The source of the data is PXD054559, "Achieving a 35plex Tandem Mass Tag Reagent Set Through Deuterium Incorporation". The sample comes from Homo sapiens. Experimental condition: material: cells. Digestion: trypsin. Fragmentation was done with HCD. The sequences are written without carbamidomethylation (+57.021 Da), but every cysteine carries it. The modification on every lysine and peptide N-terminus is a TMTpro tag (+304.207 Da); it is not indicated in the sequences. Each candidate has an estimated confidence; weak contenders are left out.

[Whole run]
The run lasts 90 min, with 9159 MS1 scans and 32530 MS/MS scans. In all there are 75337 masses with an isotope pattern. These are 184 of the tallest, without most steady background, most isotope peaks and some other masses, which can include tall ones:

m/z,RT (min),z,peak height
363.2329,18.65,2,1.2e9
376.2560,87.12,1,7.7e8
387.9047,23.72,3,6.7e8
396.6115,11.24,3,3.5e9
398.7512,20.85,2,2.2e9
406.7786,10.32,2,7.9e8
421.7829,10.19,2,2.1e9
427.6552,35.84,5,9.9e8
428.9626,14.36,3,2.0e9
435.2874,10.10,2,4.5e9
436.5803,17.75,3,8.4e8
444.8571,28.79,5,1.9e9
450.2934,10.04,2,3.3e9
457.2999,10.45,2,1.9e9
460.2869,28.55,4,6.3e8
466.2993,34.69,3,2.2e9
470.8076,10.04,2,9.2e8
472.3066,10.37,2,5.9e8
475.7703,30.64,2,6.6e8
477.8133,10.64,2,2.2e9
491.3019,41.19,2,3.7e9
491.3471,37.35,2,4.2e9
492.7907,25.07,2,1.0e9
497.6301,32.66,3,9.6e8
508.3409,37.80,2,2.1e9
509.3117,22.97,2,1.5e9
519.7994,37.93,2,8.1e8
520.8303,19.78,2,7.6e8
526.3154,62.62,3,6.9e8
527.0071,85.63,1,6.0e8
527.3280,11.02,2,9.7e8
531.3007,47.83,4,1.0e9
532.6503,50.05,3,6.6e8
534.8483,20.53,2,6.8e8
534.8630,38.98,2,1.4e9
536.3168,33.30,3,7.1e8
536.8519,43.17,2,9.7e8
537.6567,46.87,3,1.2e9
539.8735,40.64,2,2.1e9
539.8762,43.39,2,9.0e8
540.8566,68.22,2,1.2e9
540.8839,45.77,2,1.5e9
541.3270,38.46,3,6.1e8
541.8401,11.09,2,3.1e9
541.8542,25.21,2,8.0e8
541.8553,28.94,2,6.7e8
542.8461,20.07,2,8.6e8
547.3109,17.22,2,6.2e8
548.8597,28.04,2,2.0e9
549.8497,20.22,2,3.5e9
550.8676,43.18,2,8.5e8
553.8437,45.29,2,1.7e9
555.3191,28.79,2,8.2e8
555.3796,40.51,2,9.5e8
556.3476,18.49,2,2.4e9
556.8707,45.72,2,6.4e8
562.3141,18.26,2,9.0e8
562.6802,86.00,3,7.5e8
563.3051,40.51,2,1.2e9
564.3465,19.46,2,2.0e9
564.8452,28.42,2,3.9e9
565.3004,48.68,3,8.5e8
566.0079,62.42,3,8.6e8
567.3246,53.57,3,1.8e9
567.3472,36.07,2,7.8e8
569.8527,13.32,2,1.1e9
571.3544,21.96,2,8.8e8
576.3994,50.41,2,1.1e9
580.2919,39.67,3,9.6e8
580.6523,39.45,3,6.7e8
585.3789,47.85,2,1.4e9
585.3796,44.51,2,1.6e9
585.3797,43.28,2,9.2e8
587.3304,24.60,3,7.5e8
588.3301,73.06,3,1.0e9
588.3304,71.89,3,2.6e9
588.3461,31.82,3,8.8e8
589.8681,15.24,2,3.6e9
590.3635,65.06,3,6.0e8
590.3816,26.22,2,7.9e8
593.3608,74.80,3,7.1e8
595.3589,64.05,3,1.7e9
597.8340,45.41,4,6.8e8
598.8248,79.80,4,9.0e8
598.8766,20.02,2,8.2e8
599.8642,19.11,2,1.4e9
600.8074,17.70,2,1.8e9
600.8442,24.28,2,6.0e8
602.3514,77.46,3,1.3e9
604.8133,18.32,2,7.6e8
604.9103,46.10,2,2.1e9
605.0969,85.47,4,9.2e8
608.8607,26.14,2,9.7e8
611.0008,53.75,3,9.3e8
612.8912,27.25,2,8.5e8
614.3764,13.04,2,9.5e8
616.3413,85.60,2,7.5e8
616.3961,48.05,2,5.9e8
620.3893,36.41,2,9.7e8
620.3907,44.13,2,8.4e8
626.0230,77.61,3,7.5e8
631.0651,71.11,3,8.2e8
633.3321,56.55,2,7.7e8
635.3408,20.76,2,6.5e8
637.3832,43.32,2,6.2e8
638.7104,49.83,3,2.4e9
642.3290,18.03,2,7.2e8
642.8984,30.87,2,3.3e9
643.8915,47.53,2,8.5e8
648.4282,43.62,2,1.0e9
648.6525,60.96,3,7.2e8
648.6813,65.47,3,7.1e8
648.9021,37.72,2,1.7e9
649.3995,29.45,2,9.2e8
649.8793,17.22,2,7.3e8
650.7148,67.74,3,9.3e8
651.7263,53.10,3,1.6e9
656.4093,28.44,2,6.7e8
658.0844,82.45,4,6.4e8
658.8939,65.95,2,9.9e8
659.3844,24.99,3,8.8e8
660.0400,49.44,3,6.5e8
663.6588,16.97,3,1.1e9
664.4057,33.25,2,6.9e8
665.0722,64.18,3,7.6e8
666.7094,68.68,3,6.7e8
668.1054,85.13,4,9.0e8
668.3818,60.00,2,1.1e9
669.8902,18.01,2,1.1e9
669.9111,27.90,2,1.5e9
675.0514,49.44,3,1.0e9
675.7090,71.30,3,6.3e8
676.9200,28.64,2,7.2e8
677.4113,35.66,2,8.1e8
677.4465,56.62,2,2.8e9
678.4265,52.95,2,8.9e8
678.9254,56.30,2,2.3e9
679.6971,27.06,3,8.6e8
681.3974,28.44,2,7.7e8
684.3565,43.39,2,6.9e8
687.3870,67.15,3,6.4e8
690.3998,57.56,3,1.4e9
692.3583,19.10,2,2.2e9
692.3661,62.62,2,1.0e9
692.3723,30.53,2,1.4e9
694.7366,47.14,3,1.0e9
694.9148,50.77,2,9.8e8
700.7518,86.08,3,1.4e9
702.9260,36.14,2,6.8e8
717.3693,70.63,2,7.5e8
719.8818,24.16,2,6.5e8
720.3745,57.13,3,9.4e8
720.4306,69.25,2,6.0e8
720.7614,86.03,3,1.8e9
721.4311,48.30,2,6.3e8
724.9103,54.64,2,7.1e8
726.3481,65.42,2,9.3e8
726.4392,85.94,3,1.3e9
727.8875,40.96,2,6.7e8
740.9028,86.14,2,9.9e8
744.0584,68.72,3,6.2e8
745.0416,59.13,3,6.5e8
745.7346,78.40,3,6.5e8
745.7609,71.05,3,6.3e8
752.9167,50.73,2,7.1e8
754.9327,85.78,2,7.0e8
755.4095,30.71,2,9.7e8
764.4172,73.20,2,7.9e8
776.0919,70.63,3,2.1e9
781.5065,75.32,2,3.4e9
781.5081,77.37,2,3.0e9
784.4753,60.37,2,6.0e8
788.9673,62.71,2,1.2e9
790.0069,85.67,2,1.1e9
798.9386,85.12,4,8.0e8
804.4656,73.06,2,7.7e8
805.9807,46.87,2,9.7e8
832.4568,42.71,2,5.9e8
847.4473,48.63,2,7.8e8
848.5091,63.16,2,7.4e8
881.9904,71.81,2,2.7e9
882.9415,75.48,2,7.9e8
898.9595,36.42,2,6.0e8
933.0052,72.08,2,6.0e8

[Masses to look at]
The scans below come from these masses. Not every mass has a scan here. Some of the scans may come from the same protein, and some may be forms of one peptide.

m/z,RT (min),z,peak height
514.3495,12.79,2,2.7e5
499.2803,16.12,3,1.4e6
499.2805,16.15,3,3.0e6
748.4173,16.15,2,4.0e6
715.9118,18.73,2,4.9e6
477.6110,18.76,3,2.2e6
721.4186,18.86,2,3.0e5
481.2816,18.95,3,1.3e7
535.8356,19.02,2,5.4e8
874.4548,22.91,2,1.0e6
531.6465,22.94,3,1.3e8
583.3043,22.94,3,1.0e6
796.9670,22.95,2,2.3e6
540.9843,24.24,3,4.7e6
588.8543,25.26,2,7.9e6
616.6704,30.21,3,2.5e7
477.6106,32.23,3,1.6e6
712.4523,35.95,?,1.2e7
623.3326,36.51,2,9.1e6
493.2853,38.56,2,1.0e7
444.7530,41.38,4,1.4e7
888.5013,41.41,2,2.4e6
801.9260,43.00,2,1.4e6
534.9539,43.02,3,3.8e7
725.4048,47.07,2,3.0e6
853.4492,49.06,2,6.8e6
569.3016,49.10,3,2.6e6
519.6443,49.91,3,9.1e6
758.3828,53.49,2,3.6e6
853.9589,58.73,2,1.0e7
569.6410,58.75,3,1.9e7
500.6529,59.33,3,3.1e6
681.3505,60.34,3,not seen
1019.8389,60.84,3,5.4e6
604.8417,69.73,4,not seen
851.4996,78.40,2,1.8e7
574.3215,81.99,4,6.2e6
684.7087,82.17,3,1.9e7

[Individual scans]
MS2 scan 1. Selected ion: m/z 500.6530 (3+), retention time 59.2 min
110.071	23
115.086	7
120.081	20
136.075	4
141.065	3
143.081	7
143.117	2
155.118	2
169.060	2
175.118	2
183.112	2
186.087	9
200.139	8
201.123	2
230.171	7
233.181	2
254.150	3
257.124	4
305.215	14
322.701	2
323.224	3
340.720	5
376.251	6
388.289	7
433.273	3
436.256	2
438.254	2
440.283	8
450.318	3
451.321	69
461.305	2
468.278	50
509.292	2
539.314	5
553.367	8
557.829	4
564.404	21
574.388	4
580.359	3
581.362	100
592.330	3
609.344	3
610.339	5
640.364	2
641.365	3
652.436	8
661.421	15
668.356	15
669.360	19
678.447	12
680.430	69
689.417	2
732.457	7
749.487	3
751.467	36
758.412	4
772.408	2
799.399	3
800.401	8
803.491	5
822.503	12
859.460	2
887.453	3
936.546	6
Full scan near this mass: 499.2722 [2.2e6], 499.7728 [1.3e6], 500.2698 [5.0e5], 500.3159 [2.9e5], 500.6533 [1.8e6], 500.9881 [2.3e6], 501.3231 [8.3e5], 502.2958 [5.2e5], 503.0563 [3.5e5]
Peptide candidates:
1) YLVAANLK, confident
Protein: DNA topoisomerase 2-binding protein 1 (TOPBP1, Q92547)
Fragment matches:
115.086 → int. AA-CO
136.075 → Y immonium
143.081 → int. AA
186.087 → int. AN
257.124 → int. AAN
305.215 → intact tag
440.283 → a1
451.321 → y1
468.278 → b1
553.367 → a2
564.404 → y2
581.362 → b2
652.436 → a3
661.421 → y3-NH3
678.447 → y3
680.430 → b3
732.457 → y4-NH3
749.487 → y4
751.467 → b4
803.491 → y5-NH3
822.503 → b5
936.546 → b6

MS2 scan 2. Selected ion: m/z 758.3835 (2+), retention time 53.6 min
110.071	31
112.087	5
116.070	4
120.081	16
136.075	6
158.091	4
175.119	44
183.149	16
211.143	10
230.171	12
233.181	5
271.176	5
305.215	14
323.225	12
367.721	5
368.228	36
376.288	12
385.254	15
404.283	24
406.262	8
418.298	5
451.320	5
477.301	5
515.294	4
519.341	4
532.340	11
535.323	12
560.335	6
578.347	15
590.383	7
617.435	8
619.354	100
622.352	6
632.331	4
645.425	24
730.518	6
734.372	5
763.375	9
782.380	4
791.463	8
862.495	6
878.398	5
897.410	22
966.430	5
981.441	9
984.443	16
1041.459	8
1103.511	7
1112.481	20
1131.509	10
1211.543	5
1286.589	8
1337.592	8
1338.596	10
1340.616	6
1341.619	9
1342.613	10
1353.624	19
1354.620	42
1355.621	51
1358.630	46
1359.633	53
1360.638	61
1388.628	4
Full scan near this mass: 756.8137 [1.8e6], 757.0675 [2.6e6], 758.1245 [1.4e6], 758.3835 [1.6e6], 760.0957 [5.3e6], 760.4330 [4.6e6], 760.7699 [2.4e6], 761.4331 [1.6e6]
Peptide candidates:
1) VMSCDSFPIR, confident
Protein: Zinc finger CCCH-type antiviral protein 1 (ZC3HAV1, Q7Z2W4)
Fragment matches:
112.087 → R-NH3 immonium
120.081 → F immonium
158.091 → y1-NH3
175.119 → y1
271.176 → y2-NH3
305.215 → intact tag
368.228 → y3-NH3
376.288 → a1
385.254 → y3
404.283 → b1
515.294 → y4-NH3
535.323 → b2
619.354 → y5
622.352 → b3
782.380 → b4
897.410 → b5
966.430 → b6-H2O
981.441 → y8
984.443 → b6
1103.511 → a7
1112.481 → y9
1131.509 → b7

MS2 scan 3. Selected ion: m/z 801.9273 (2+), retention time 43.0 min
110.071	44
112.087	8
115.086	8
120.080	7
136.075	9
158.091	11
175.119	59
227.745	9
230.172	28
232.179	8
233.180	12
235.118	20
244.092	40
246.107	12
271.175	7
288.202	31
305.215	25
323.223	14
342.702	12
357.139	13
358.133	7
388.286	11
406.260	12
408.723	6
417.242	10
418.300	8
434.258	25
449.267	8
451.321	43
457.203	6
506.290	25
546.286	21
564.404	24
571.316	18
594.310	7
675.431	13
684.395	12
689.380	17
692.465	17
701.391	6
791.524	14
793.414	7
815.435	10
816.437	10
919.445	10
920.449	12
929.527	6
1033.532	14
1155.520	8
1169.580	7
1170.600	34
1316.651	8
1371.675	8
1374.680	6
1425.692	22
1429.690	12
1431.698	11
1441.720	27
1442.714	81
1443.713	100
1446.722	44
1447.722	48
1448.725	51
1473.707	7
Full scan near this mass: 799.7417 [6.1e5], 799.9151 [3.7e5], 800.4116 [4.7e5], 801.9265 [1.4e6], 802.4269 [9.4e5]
Peptide candidates:
1) EHLMLEEELR, confident
Protein: Desmoplakin (DSP, P15924)
Fragment matches:
110.071 → H immonium
112.087 → R-NH3 immonium
158.091 → y1-NH3
175.119 → y1
271.175 → y2-NH3
288.202 → y2
305.215 → intact tag
406.260 → a1
417.242 → y3
434.258 → b1
546.286 → y4
571.316 → b2
684.395 → b3
793.414 → precursor-NH3(2+)
815.435 → b4
816.437 → b4+i
919.445 → y7
1169.580 → y9

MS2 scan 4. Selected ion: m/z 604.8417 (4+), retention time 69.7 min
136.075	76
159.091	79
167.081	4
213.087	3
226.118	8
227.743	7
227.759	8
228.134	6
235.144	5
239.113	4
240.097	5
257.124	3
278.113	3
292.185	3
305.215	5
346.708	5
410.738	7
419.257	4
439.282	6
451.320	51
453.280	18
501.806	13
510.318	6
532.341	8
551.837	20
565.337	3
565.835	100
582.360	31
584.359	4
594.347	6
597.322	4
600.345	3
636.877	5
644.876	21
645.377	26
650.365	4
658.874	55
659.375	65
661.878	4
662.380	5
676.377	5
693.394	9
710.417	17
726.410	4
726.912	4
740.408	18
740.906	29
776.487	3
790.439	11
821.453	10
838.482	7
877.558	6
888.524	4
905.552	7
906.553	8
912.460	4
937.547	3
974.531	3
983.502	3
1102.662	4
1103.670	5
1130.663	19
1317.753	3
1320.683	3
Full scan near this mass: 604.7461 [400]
Peptide candidates:
1) RPTFVPQWYVQQMK, confident
Protein: Zinc finger CCCH-type antiviral protein 1 (ZC3HAV1, Q7Z2W4)
Fragment matches:
136.075 → Y immonium
159.091 → W immonium
226.118 → int. PQ
228.134 → int. VQ
257.124 → int. QQ
305.215 → intact tag
451.320 → y1
453.280 → b5(2+)
501.806 → b6(2+)
565.337 → y2-NH3
565.835 → b7(2+)
582.360 → y2
650.365 → b8-NH3(2+)
658.874 → b8(2+)
659.375 → b8(2+)+i
693.394 → y3-NH3
710.417 → y3
740.408 → b9(2+)
740.906 → b9(2+)+i
821.453 → y4-NH3
838.482 → y4
877.558 → a5
888.524 → b5-NH3
905.552 → b5
906.553 → b5+i
937.547 → y5
1102.662 → a7
1103.670 → a7+i
1130.663 → b7

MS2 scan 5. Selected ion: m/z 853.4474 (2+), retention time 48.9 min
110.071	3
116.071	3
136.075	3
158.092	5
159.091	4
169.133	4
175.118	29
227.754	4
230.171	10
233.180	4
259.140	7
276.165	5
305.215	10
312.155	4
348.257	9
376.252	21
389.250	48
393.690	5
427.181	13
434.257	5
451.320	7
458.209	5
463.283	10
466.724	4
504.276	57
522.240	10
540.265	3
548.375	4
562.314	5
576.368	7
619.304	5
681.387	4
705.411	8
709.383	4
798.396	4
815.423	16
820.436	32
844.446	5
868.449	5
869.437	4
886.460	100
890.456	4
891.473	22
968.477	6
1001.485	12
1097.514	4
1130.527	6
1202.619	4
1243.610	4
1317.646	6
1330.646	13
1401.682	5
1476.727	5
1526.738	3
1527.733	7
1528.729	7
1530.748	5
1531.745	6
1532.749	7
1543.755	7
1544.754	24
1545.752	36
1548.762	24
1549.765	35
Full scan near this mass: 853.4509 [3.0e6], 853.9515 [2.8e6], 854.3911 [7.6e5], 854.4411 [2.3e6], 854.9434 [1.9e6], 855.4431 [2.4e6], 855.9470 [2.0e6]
Peptide candidates:
1) ASLEDAPVDDLTR, confident
Protein: Zinc finger CCCH-type antiviral protein 1 (ZC3HAV1, Q7Z2W4)
Fragment matches:
158.092 → y1-NH3
175.118 → y1
259.140 → y2-NH3
276.165 → y2
305.215 → intact tag
312.155 → int. PVD
348.257 → a1
376.252 → b1
389.250 → y3
427.181 → int. PVDD
463.283 → b2
504.276 → y4
540.265 → int. PVDDL
548.375 → a3
576.368 → b3
619.304 → y5
705.411 → b4
798.396 → y7-NH3
815.423 → y7
820.436 → b5
844.446 → precursor-H2O(2+)
868.449 → y8-H2O
869.437 → y8-NH3
886.460 → y8
891.473 → b6
1001.485 → y9
1130.527 → y10
1202.619 → b9
1243.610 → y11
1317.646 → b10
1330.646 → y12

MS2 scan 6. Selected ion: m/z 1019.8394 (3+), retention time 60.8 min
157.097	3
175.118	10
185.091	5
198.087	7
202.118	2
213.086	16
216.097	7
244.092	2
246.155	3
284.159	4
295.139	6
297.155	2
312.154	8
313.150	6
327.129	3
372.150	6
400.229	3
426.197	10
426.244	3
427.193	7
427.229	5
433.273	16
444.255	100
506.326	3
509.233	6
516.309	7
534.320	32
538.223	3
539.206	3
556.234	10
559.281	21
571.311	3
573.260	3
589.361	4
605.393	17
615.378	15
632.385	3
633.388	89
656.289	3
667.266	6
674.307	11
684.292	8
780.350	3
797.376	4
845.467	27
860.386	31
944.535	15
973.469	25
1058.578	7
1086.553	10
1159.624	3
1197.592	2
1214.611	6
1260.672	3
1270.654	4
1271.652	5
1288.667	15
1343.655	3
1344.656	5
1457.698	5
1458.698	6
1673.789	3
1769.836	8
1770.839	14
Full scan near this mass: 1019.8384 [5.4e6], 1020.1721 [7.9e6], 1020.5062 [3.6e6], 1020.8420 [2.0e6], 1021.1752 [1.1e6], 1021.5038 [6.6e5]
Peptide candidates:
1) QTVPDVNTEPSQNEQIIWDDPTAR, confident
Protein: DNA topoisomerase 2-binding protein 1 (TOPBP1, Q92547)
Fragment matches:
157.097 → int. PS-CO
175.118 → y1
185.091 → int. PS
198.087 → int. NT-H2O
213.086 → int. PD
216.097 → int. NT
244.092 → int. NE
246.155 → y2
295.139 → int. PSQ-H2O
312.154 → int. VPD
313.150 → int. PSQ
372.150 → int. QNE
426.197 → int. PDVN
426.244 → y4-H2O
427.193 → int. PSQN
427.229 → y4-NH3
433.273 → b1
444.255 → y4
506.326 → a2
516.309 → b2-H2O
534.320 → b2
556.234 → int. PSQNE
559.281 → y5
605.393 → a3
615.378 → b3-H2O
633.388 → b3
656.289 → int. PDVNTE
674.307 → y6
684.292 → int. PSQNEQ
845.467 → b5
860.386 → y7
944.535 → b6
973.469 → y8
1058.578 → b7
1086.553 → y9
1159.624 → b8
1197.592 → y10-NH3
1214.611 → y10
1260.672 → a9
1270.654 → b9-H2O
1271.652 → b9-H2O+i
1288.667 → b9
1343.655 → y11
1344.656 → y11+i
1457.698 → y12
1458.698 → y12+i
1769.836 → y15
1770.839 → y15+i

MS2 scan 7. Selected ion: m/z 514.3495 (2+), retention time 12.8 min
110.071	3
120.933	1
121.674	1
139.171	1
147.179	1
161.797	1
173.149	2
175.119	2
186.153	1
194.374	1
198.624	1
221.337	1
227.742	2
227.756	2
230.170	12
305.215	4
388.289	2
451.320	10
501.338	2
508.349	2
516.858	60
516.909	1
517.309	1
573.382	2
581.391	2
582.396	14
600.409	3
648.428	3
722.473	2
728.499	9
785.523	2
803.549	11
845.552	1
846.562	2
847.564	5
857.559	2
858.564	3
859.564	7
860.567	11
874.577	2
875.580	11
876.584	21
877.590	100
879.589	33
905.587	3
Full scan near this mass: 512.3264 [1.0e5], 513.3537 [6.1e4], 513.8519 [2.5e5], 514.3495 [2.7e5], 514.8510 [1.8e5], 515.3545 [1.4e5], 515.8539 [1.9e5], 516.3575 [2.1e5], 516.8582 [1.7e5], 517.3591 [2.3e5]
Peptide candidates: unidentified

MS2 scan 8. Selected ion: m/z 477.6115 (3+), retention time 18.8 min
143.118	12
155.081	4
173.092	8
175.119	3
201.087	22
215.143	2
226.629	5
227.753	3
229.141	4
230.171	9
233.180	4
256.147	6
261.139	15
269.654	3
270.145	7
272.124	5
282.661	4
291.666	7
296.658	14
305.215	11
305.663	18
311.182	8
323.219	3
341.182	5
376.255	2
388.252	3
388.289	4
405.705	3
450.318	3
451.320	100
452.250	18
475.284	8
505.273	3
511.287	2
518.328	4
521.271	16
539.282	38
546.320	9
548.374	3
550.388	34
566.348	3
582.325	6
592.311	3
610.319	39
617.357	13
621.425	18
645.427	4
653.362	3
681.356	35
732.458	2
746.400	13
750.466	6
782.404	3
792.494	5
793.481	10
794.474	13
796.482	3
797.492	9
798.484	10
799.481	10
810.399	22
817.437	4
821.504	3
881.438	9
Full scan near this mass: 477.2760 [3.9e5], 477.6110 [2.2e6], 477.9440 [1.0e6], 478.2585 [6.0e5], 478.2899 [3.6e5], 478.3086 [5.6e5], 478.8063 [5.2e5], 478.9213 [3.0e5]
Peptide candidates:
1) M(ox)SAAEAVK, confident
Protein: Desmoplakin (DSP, P15924)
Fragment matches:
173.092 → int. AE-CO
201.087 → int. AE
272.124 → int. AAE
305.215 → intact tag
451.320 → y1
452.250 → b1
475.284 → b2-CH4SO
511.287 → a2
521.271 → b2-H2O
539.282 → b2
546.320 → b3-CH4SO
550.388 → y2
582.325 → a3
592.311 → b3-H2O
610.319 → b3
617.357 → b4-CH4SO
621.425 → y3
653.362 → a4
681.356 → b4
732.458 → y4-H2O
746.400 → b5-CH4SO
750.466 → y4
782.404 → a5
810.399 → b5
817.437 → b6-CH4SO
821.504 → y5
881.438 → b6

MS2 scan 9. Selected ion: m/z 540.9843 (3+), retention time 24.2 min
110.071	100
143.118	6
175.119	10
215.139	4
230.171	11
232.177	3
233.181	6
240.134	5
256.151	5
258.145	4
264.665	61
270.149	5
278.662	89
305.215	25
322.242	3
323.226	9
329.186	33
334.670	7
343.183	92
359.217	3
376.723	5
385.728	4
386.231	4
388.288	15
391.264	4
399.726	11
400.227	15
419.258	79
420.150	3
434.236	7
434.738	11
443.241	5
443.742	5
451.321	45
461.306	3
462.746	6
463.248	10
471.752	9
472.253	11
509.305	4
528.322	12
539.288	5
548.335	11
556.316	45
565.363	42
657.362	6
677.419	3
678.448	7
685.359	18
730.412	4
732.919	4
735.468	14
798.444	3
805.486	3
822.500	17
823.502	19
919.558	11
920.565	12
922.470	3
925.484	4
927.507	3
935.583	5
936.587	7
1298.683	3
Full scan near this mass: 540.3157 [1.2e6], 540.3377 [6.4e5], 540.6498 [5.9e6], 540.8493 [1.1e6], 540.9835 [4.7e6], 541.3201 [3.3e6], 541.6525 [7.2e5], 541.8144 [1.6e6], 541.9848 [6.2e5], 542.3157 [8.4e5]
Peptide candidates:
1) NHELSGLNK picked at isotope +1, confident
Protein: Zinc finger CCCH-type antiviral protein 1 (ZC3HAV1, Q7Z2W4)
Fragment matches:
110.071 → H immonium
240.134 → int. LSG-H2O
258.145 → int. LSG
270.149 → b2-NH3(2+)
278.662 → b2(2+)
305.215 → intact tag
334.670 → b3-NH3(2+)
343.183 → b3(2+)
391.264 → a1
399.726 → b4(2+)
400.227 → b4(2+)+i
419.258 → b1
434.236 → b5-H2O(2+)
434.738 → b5-H2O(2+)+i
443.241 → b5(2+)
443.742 → b5(2+)+i
451.321 → y1
462.746 → b6-H2O(2+)
463.248 → b6-H2O(2+)+i
471.752 → b6(2+)
472.253 → b6(2+)+i
528.322 → a2
539.288 → b2-NH3
548.335 → y2-NH3
556.316 → b2
565.363 → y2
657.362 → a3
678.448 → y3
685.359 → b3
735.468 → y4
798.444 → b4
822.500 → y5
823.502 → y5+i
935.583 → y6
936.587 → y6+i

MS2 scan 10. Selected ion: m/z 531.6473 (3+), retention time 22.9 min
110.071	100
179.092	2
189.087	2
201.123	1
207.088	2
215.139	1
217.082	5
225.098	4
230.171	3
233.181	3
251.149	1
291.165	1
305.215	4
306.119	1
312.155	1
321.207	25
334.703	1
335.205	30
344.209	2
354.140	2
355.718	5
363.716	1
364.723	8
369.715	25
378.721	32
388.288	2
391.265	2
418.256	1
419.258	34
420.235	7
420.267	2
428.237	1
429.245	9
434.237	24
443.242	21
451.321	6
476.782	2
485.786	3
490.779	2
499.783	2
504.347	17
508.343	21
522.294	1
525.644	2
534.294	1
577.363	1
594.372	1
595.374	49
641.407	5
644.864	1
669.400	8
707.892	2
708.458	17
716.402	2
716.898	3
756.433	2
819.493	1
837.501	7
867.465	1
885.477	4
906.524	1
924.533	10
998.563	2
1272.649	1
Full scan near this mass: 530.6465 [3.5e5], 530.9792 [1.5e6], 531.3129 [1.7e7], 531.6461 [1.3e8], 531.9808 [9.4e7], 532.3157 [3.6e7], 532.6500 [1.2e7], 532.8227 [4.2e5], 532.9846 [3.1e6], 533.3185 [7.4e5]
Peptide candidates:
1) NLHSEISGK, confident
Protein: Desmoplakin (DSP, P15924)
Fragment matches:
110.071 → H immonium
189.087 → int. SE-CO
201.123 → int. IS
207.088 → int. HS-H2O
217.082 → int. SE
225.098 → int. HS
251.149 → int. LH
305.215 → intact tag
335.205 → b3(2+)
354.140 → int. HSE
369.715 → b4-H2O(2+)
378.721 → b4(2+)
391.265 → a1
419.258 → b1
434.237 → b5-H2O(2+)
443.242 → b5(2+)
451.321 → y1
490.779 → b6-H2O(2+)
499.783 → b6(2+)
504.347 → a2
508.343 → y2
522.294 → y7-H2O(2+)
525.644 → precursor-H2O(3+)
534.294 → b7-H2O(2+)
577.363 → y3-H2O
595.374 → y3
641.407 → a3
669.400 → b3
708.458 → y4
756.433 → b4
819.493 → y5-H2O
837.501 → y5
867.465 → b5-H2O
885.477 → b5
906.524 → y6-H2O
924.533 → y6
998.563 → b6

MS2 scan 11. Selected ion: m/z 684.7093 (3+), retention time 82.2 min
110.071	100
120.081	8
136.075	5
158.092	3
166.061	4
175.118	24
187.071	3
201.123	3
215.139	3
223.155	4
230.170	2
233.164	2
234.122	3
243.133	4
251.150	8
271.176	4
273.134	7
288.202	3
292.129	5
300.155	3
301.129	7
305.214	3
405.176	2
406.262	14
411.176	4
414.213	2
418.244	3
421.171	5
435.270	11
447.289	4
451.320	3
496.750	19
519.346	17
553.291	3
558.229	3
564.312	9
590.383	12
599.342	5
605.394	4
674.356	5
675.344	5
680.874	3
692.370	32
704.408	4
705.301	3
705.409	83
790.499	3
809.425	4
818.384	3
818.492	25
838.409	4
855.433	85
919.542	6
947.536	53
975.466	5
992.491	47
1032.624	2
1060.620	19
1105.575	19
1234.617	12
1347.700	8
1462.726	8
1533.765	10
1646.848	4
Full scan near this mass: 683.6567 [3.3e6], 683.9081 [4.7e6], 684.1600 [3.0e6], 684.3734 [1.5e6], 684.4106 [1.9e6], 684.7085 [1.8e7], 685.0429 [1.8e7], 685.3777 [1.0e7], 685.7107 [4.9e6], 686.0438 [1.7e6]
Peptide candidates:
1) TIADLELHYQEFIR, confident
Protein: Desmoplakin (DSP, P15924)
Fragment matches:
110.071 → H immonium
120.081 → F immonium
136.075 → Y immonium
158.092 → y1-NH3
175.118 → y1
187.071 → int. AD
215.139 → int. LE-CO
223.155 → int. LH-CO
243.133 → int. LE
251.150 → int. LH
271.176 → y2-NH3
273.134 → int. HY-CO
288.202 → y2
292.129 → int. YQ
300.155 → int. IAD
301.129 → int. HY
305.214 → intact tag
405.176 → int. QEF
406.262 → b1
414.213 → int. LHY
418.244 → y3-NH3
421.171 → int. YQE
435.270 → y3
496.750 → y7(2+)
519.346 → b2
553.291 → y8(2+)
558.229 → int. HYQE
564.312 → y4
590.383 → b3
599.342 → b8(2+)
674.356 → y10(2+)
675.344 → y5-NH3
680.874 → b9(2+)
692.370 → y5
705.409 → b4
790.499 → a5
809.425 → b11(2+)
818.492 → b5
838.409 → y6-NH3
855.433 → y6
919.542 → a6
947.536 → b6
975.466 → y7-NH3
992.491 → y7
1032.624 → a7
1060.620 → b7
1105.575 → y8
1234.617 → y9
1347.700 → y10
1462.726 → y11
1533.765 → y12
1646.848 → y13

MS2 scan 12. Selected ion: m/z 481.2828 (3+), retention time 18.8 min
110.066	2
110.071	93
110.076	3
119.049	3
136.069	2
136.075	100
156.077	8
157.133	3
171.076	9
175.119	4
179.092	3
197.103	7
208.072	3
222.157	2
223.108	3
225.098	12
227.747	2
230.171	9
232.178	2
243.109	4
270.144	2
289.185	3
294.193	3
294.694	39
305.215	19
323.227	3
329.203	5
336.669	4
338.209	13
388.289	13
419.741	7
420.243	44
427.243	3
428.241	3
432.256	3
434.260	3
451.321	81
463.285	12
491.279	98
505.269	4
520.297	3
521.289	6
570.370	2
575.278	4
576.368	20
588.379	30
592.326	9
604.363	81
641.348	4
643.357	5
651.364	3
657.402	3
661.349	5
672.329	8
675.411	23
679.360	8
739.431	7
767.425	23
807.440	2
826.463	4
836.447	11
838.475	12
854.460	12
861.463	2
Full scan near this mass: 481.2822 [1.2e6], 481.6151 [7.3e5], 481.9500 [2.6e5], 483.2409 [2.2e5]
Peptide candidates:
1) DAIYSHK, confident
Protein: Zinc finger CCCH-type antiviral protein 1 (ZC3HAV1, Q7Z2W4)
Fragment matches:
110.071 → H immonium
136.075 → Y immonium
197.103 → int. SH-CO
225.098 → int. SH
294.694 → y2(2+)
305.215 → intact tag
329.203 → y3-H2O(2+)
338.209 → y3(2+)
419.741 → y4(2+)
420.243 → b1
451.321 → y1
463.285 → a2
491.279 → b2
570.370 → y2-H2O
576.368 → a3
588.379 → y2
604.363 → b3
657.402 → y3-H2O
675.411 → y3
739.431 → a4
767.425 → b4
826.463 → a5
836.447 → b5-H2O
838.475 → y4
854.460 → b5

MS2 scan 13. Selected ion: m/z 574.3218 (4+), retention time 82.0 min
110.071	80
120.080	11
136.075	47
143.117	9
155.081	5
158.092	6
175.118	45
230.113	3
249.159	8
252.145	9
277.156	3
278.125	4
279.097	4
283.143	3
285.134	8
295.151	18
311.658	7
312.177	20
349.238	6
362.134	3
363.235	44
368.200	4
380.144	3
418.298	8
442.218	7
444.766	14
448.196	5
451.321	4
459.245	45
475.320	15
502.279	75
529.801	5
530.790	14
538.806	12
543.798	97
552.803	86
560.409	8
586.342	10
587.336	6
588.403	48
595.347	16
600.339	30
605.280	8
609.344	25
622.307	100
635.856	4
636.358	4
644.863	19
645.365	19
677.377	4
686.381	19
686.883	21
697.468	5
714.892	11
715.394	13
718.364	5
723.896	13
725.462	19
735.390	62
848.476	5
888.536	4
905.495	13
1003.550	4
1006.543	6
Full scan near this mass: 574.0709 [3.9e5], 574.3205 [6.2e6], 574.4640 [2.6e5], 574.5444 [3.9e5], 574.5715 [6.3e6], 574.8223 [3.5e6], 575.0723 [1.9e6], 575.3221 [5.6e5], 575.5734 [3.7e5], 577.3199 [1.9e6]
Peptide candidates:
1) LGLHYDTLATGIIYFHR, confident
Protein: Cyclin-K (CCNK, O75909)
Fragment matches:
110.071 → H immonium
120.080 → F immonium
136.075 → Y immonium
158.092 → y1-NH3
175.118 → y1
230.113 → int. ATG
249.159 → int. IY-CO
277.156 → int. IY
279.097 → int. YD
285.134 → int. FH
295.151 → y2-NH3
311.658 → y4(2+)
312.177 → y2
362.134 → int. YDT-H2O
363.235 → b4(2+)
368.200 → y5(2+)
380.144 → int. YDT
418.298 → b1
442.218 → y3-NH3
444.766 → b5(2+)
448.196 → int. YFH
459.245 → y3
475.320 → b2
502.279 → b6(2+)
543.798 → b7-H2O(2+)
552.803 → b7(2+)
560.409 → a3
588.403 → b3
600.339 → b8-H2O(2+)
605.280 → y4-NH3
609.344 → b8(2+)
622.307 → y4
635.856 → b9-H2O(2+)
636.358 → b9-H2O(2+)+i
644.863 → b9(2+)
645.365 → b9(2+)+i
686.381 → b10-H2O(2+)
686.883 → b10-H2O(2+)+i
697.468 → a4
714.892 → b11-H2O(2+)
715.394 → b11-H2O(2+)+i
718.364 → y5-NH3
723.896 → b11(2+)
725.462 → b4
735.390 → y5
848.476 → y6
905.495 → y7
1003.550 → b6
1006.543 → y8

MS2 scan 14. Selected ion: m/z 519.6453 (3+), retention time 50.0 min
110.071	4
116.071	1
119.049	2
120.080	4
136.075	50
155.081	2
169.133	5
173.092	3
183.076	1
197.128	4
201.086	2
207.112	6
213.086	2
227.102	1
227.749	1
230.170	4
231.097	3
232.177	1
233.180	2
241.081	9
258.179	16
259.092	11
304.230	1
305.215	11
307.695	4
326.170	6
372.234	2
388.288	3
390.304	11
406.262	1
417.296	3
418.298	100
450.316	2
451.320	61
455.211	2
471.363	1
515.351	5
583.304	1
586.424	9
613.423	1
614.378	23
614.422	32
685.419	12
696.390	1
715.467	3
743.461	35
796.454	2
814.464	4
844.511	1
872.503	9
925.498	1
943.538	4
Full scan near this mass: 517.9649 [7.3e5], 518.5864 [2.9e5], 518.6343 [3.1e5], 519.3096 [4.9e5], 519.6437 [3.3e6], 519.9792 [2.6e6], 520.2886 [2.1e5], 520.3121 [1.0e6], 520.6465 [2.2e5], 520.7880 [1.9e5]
Peptide candidates:
1) LPVEEAYK, confident
Protein: Desmoplakin (DSP, P15924)
Fragment matches:
136.075 → Y immonium
169.133 → int. PV-CO
173.092 → int. EA-CO
183.076 → int. EA-H2O
197.128 → int. PV
201.086 → int. EA
231.097 → int. EE-CO
241.081 → int. EE-H2O
259.092 → int. EE
305.215 → intact tag
307.695 → y2(2+)
326.170 → int. PVE
390.304 → a1
418.298 → b1
451.320 → y1
455.211 → int. PVEE
515.351 → b2
586.424 → a3
614.378 → y2
614.422 → b3
685.419 → y3
715.467 → a4
743.461 → b4
796.454 → y4-H2O
814.464 → y4
844.511 → a5
872.503 → b5
925.498 → y5-H2O
943.538 → b6

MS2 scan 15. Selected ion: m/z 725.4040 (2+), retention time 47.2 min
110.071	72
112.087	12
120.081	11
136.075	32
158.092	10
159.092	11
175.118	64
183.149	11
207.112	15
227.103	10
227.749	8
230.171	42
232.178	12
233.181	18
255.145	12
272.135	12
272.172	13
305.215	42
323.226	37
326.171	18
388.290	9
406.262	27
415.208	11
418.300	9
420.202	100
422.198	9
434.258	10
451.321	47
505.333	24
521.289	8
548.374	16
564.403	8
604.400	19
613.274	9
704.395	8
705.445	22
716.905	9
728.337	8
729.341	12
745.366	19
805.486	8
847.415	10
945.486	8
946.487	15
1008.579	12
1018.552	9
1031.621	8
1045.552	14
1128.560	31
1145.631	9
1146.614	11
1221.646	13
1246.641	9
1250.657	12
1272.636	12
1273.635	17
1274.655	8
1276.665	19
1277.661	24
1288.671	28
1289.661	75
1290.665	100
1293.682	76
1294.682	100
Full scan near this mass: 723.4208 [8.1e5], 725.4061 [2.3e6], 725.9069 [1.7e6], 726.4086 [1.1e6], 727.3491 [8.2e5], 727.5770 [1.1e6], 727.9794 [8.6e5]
Peptide candidates:
1) TVVTPLDMNR, confident
Protein: DNA topoisomerase 2-binding protein 1 (TOPBP1, Q92547)
Fragment matches:
112.087 → R-NH3 immonium
158.092 → y1-NH3
175.118 → y1
272.135 → y2-NH3
305.215 → intact tag
326.171 → int. PLD
406.262 → b1
420.202 → y3
505.333 → b2
604.400 → b3
705.445 → b4
728.337 → y6-NH3
745.366 → y6
945.486 → y8

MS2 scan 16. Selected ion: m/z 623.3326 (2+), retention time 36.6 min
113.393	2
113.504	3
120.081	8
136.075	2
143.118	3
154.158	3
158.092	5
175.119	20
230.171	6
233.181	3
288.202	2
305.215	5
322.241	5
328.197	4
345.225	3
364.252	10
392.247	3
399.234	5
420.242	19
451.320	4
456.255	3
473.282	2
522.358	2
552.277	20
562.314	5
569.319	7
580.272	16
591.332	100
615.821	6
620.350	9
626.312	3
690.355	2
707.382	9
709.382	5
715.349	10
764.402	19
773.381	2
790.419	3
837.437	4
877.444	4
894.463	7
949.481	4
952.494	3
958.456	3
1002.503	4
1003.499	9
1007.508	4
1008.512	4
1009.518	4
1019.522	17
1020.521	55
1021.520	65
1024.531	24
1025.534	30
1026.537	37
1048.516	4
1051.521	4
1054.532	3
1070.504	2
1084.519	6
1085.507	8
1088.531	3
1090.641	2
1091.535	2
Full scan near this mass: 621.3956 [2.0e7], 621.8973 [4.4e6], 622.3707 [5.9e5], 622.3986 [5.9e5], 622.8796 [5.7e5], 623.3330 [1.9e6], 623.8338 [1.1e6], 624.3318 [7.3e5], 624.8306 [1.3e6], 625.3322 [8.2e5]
Peptide candidates:
1) SM(ox)SFQGIR, fairly confident
Protein: Desmoplakin (DSP, P15924)
Fragment matches:
120.081 → F immonium
158.092 → y1-NH3
175.119 → y1
288.202 → y2
305.215 → intact tag
328.197 → y3-NH3
345.225 → y3
364.252 → a1
392.247 → b1
456.255 → y4-NH3
473.282 → y4
562.314 → b3-CH4SO
591.332 → precursor-CH4SO(2+)
620.350 → y5
626.312 → b3
690.355 → y6-NH3
707.382 → y6
709.382 → b4-CH4SO
773.381 → b4
790.419 → y7-CH4SO
837.437 → b5-CH4SO
894.463 → b6-CH4SO
958.456 → b6

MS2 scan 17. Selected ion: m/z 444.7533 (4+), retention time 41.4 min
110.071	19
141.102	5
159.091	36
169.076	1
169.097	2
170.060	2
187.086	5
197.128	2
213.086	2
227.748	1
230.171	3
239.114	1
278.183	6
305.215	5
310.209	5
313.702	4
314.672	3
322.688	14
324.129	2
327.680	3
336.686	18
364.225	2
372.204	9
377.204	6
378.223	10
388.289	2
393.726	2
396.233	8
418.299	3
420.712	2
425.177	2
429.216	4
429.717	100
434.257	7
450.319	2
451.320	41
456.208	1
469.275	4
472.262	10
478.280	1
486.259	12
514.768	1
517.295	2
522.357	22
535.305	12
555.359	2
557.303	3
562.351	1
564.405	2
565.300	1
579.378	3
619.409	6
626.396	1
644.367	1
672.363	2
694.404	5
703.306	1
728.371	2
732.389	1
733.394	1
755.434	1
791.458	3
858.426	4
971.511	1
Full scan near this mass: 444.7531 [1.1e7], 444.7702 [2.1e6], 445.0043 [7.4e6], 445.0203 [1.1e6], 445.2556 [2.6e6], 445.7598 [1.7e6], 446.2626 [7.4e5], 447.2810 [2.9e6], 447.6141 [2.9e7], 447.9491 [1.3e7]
Peptide candidates:
1) ETHADLWPAK, confident
Protein: Coatomer subunit beta' (COPB2, P35606)
Fragment matches:
110.071 → H immonium
141.102 → int. PA-CO
159.091 → W immonium
169.097 → int. PA
239.114 → int. TH
305.215 → intact tag
310.209 → y3(2+)
324.129 → int. HAD
327.680 → b3-H2O(2+)
336.686 → b3(2+)
372.204 → b4(2+)
420.712 → b5-H2O(2+)
425.177 → int. THAD
429.717 → b5(2+)
434.257 → b1
451.320 → y1
486.259 → b6(2+)
522.357 → y2
535.305 → b2
619.409 → y3
644.367 → a3
672.363 → b3
858.426 → b5
971.511 → b6

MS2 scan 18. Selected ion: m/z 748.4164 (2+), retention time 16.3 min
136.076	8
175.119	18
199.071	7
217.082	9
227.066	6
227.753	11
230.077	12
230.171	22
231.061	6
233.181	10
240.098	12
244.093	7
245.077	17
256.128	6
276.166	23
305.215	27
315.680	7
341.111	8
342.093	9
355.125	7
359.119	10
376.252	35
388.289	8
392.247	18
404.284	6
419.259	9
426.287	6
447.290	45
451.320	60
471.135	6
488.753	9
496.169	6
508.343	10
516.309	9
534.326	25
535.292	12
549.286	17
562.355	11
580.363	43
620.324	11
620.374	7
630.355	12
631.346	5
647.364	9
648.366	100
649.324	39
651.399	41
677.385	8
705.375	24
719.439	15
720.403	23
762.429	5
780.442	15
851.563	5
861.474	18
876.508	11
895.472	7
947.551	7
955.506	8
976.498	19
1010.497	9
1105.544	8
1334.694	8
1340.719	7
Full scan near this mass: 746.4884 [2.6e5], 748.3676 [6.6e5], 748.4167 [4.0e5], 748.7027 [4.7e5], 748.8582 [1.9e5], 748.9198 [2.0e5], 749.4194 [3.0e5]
Peptide candidates:
1) EDAPAAEGK, fairly confident
Protein: Glutamate-rich protein 5 (ERICH5, Q6P6B1)
Fragment matches:
305.215 → intact tag
451.320 → y1
508.343 → y2
549.286 → b2
620.324 → b3
762.429 → y5-NH3
876.508 → y6
947.551 → y7

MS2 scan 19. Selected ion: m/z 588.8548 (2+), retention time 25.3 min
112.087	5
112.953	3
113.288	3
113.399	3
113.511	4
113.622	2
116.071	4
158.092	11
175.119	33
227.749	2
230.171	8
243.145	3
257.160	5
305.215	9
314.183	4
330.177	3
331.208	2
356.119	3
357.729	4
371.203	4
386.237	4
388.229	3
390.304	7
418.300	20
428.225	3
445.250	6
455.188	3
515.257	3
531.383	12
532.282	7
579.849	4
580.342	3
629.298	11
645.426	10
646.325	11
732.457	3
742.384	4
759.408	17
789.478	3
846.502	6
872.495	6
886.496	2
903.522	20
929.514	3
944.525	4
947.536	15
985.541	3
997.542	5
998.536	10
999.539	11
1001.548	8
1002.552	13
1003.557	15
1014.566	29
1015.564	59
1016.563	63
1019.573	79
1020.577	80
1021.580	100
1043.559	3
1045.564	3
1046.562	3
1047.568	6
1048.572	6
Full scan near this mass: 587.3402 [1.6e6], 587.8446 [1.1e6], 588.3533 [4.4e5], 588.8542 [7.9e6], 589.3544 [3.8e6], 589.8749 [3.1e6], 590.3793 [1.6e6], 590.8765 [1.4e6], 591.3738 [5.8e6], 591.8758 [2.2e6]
Peptide candidates:
1) LINSGGGVR, confident
Protein: DNA topoisomerase 2-binding protein 1 (TOPBP1, Q92547)
Fragment matches:
112.087 → R-NH3 immonium
158.092 → y1-NH3
175.119 → y1
257.160 → y2-NH3
305.215 → intact tag
314.183 → y3-NH3
331.208 → y3
371.203 → y4-NH3
388.229 → y4
390.304 → a1
418.300 → b1
428.225 → y5-NH3
445.250 → y5
515.257 → y6-NH3
531.383 → b2
532.282 → y6
579.849 → precursor-H2O(2+)
580.342 → precursor-NH3(2+)
629.298 → y7-NH3
645.426 → b3
646.325 → y7
732.457 → b4
742.384 → y8-NH3
759.408 → y8
789.478 → b5
846.502 → b6
886.496 → b7-NH3
903.522 → b7

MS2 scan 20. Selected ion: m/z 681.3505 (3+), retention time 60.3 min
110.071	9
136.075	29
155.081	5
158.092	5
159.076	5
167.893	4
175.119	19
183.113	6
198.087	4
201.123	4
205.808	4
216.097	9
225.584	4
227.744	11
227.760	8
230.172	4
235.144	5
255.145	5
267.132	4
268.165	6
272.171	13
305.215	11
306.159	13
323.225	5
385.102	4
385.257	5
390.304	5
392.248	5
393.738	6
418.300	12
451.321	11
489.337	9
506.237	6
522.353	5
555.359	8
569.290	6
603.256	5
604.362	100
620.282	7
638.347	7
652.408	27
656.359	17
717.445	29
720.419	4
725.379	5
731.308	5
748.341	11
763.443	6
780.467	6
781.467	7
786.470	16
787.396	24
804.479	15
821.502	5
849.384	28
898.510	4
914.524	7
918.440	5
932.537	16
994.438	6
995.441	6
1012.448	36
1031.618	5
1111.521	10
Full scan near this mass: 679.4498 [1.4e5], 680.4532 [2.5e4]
Peptide candidates:
1) SYTMMGTADQPGLIPR, confident
Protein: Kinesin-like protein KIF13B (KIF13B, Q9NQT8)
Fragment matches:
136.075 → Y immonium
158.092 → y1-NH3
175.119 → y1
255.145 → y2-NH3
268.165 → int. PGL
272.171 → y2
305.215 → intact tag
385.257 → y3
392.248 → b1
555.359 → y5
638.347 → b3-H2O
652.408 → y6
656.359 → b3
763.443 → y7-NH3
780.467 → y7
787.396 → b4
918.440 → b5

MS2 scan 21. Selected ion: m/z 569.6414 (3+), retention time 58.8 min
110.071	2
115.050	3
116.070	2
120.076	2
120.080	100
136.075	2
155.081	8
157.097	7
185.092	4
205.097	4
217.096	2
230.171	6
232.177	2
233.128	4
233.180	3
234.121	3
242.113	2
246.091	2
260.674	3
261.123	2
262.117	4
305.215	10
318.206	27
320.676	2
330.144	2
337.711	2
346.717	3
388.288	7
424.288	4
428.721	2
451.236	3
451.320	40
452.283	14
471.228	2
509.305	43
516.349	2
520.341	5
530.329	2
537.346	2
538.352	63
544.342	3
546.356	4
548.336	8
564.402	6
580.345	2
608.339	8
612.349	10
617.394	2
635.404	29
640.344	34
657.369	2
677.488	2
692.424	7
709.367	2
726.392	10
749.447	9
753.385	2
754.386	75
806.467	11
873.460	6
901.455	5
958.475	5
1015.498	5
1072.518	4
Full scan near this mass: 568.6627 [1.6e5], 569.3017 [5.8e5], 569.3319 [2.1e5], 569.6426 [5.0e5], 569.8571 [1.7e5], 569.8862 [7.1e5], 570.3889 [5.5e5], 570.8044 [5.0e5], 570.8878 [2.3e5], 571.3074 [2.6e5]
Peptide candidates:
1) FGMNFGGGPSK, confident
Protein: GRIP and coiled-coil domain-containing protein 1 (GCC1, Q96CN9)
Fragment matches:
115.050 → int. GG
120.080 → F immonium
155.081 → int. GP
157.097 → int. PS-CO
185.092 → int. PS
205.097 → int. FG
234.121 → int. NF-CO
242.113 → int. GPS
246.091 → int. MN
260.674 → y2-H2O(2+)
262.117 → int. NF
305.215 → intact tag
318.206 → y3(2+)
337.711 → y4-H2O(2+)
346.717 → y4(2+)
424.288 → a1
451.320 → y1
452.283 → b1
509.305 → b2
520.341 → y2-H2O
538.352 → y2
612.349 → a3
617.394 → y3-H2O
635.404 → y3
640.344 → b3
692.424 → y4
726.392 → a4
749.447 → y5
754.386 → b4
806.467 → y6
873.460 → a5
901.455 → b5
958.475 → b6
1015.498 → b7
1072.518 → b8

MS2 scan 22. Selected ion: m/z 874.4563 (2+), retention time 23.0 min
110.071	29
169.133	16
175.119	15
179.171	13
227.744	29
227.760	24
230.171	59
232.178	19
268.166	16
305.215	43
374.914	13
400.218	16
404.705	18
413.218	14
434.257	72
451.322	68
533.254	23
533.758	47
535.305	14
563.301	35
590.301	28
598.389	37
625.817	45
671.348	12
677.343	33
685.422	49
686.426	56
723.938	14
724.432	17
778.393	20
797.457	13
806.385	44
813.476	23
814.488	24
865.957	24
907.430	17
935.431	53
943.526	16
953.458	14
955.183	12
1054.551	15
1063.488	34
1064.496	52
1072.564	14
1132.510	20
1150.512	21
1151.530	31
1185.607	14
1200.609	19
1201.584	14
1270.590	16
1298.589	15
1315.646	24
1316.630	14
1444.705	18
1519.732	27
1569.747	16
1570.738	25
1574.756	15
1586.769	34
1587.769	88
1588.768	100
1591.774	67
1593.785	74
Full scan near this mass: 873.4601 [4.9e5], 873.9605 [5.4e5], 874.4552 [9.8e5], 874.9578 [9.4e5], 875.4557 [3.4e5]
Peptide candidates:
1) EENEEQSFK, confident
Protein: Kinesin-like protein KIF13B (KIF13B, Q9NQT8)
Fragment matches:
305.215 → intact tag
434.257 → b1
451.322 → y1
535.305 → a2
563.301 → b2
598.389 → y2
677.343 → b3
685.422 → y3
778.393 → a4
806.385 → b4
813.476 → y4
907.430 → a5
935.431 → b5
1063.488 → b6
1132.510 → b7-H2O
1150.512 → b7
1185.607 → y7

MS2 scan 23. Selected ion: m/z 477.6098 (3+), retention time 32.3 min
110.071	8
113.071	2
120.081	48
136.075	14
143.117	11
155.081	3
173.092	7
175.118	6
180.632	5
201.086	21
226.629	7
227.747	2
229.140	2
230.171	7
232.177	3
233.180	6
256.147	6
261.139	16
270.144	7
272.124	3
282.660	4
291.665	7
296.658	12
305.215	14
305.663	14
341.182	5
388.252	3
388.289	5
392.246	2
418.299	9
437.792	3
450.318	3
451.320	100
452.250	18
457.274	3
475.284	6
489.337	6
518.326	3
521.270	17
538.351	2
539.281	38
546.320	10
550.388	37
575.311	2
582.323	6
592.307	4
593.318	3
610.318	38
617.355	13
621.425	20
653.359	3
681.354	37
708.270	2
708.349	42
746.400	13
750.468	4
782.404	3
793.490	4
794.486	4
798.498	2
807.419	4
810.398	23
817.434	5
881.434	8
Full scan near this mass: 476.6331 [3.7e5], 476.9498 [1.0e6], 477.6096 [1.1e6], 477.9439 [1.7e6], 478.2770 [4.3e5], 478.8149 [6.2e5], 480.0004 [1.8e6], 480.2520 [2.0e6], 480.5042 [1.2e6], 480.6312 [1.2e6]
The same precursor as scan 8, but 14 min later. Recurring here: that scan's b3, b4, b5, b6, y1, y2, y3 and y4.
Peptide candidates:
1) M(ox)SAAEAVK, confident
Protein: Desmoplakin (DSP, P15924)
Fragment matches:
173.092 → int. AE-CO
201.086 → int. AE
272.124 → int. AAE
305.215 → intact tag
451.320 → y1
452.250 → b1
475.284 → b2-CH4SO
521.270 → b2-H2O
539.281 → b2
546.320 → b3-CH4SO
550.388 → y2
582.323 → a3
592.307 → b3-H2O
610.318 → b3
617.355 → b4-CH4SO
621.425 → y3
653.359 → a4
681.354 → b4
746.400 → b5-CH4SO
750.468 → y4
782.404 → a5
810.398 → b5
817.434 → b6-CH4SO
881.434 → b6

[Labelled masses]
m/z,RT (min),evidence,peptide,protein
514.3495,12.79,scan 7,unknown,-
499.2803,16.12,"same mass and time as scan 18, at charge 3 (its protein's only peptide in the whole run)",EDAPAAEGK,ERICH5 (rests on one peptide)
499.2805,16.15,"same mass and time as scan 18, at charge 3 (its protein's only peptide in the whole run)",EDAPAAEGK,ERICH5 (rests on one peptide)
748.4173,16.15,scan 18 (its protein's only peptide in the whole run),EDAPAAEGK,ERICH5 (rests on one peptide)
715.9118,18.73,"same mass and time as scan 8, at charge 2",M(ox)SAAEAVK,DSP
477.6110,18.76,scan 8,M(ox)SAAEAVK,DSP
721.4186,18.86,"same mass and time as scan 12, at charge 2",DAIYSHK,ZC3HAV1
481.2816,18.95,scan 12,DAIYSHK,ZC3HAV1
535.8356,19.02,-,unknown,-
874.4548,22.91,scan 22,EENEEQSFK,KIF13B
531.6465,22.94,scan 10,NLHSEISGK,DSP
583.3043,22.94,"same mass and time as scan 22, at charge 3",EENEEQSFK,KIF13B
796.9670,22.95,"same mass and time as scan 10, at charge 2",NLHSEISGK,DSP
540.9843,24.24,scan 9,NHELSGLNK picked at isotope +1,ZC3HAV1
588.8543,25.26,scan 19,LINSGGGVR,TOPBP1
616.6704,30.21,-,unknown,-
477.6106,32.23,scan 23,M(ox)SAAEAVK,DSP
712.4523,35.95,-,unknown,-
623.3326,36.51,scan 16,SM(ox)SFQGIR,DSP
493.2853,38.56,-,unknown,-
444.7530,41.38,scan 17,ETHADLWPAK,COPB2
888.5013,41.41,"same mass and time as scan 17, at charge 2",ETHADLWPAK,COPB2
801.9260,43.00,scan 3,EHLMLEEELR,DSP
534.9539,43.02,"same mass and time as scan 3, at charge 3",EHLMLEEELR,DSP
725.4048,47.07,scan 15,TVVTPLDMNR,TOPBP1
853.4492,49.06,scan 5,ASLEDAPVDDLTR,ZC3HAV1
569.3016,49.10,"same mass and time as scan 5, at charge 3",ASLEDAPVDDLTR,ZC3HAV1
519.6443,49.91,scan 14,LPVEEAYK,DSP
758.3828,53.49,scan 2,VMSCDSFPIR,ZC3HAV1
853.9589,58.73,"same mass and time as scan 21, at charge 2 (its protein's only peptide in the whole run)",FGMNFGGGPSK,GCC1 (rests on one peptide)
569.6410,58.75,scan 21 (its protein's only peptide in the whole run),FGMNFGGGPSK,GCC1 (rests on one peptide)
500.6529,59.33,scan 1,YLVAANLK,TOPBP1
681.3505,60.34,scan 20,SYTMMGTADQPGLIPR,KIF13B
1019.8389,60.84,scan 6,QTVPDVNTEPSQNEQIIWDDPTAR,TOPBP1
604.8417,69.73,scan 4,RPTFVPQWYVQQMK,ZC3HAV1
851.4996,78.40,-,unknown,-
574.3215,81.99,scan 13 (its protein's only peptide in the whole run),LGLHYDTLATGIIYFHR,CCNK (rests on one peptide)
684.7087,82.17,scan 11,TIADLELHYQEFIR,DSP

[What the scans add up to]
- Scans 1, 6, 15 and 19: 4 peptides of DNA topoisomerase 2-binding protein 1 (TOPBP1, Q92547). These scans cover residues 156-163, 380-388, 776-785 and 1128-1151 of its 1522 residues.
- Scans 2, 4, 5, 9 and 12: 5 peptides of Zinc finger CCCH-type antiviral protein 1 (ZC3HAV1, Q7Z2W4). These scans cover residues 123-131, 283-295, 578-587, 682-695 and 823-829 of its 902 residues.
- Scans 3, 8, 10, 11, 14, 16 and 23: 6 peptides of Desmoplakin (DSP, P15924). These scans cover residues 579-592, 932-940, 1716-1725, 2207-2214, 2310-2317 and 2707-2714 of its 2871 residues.
- Scans 20 and 22: 2 peptides of Kinesin-like protein KIF13B (KIF13B, Q9NQT8). These scans cover residues 110-125 and 137-145 of its 1826 residues.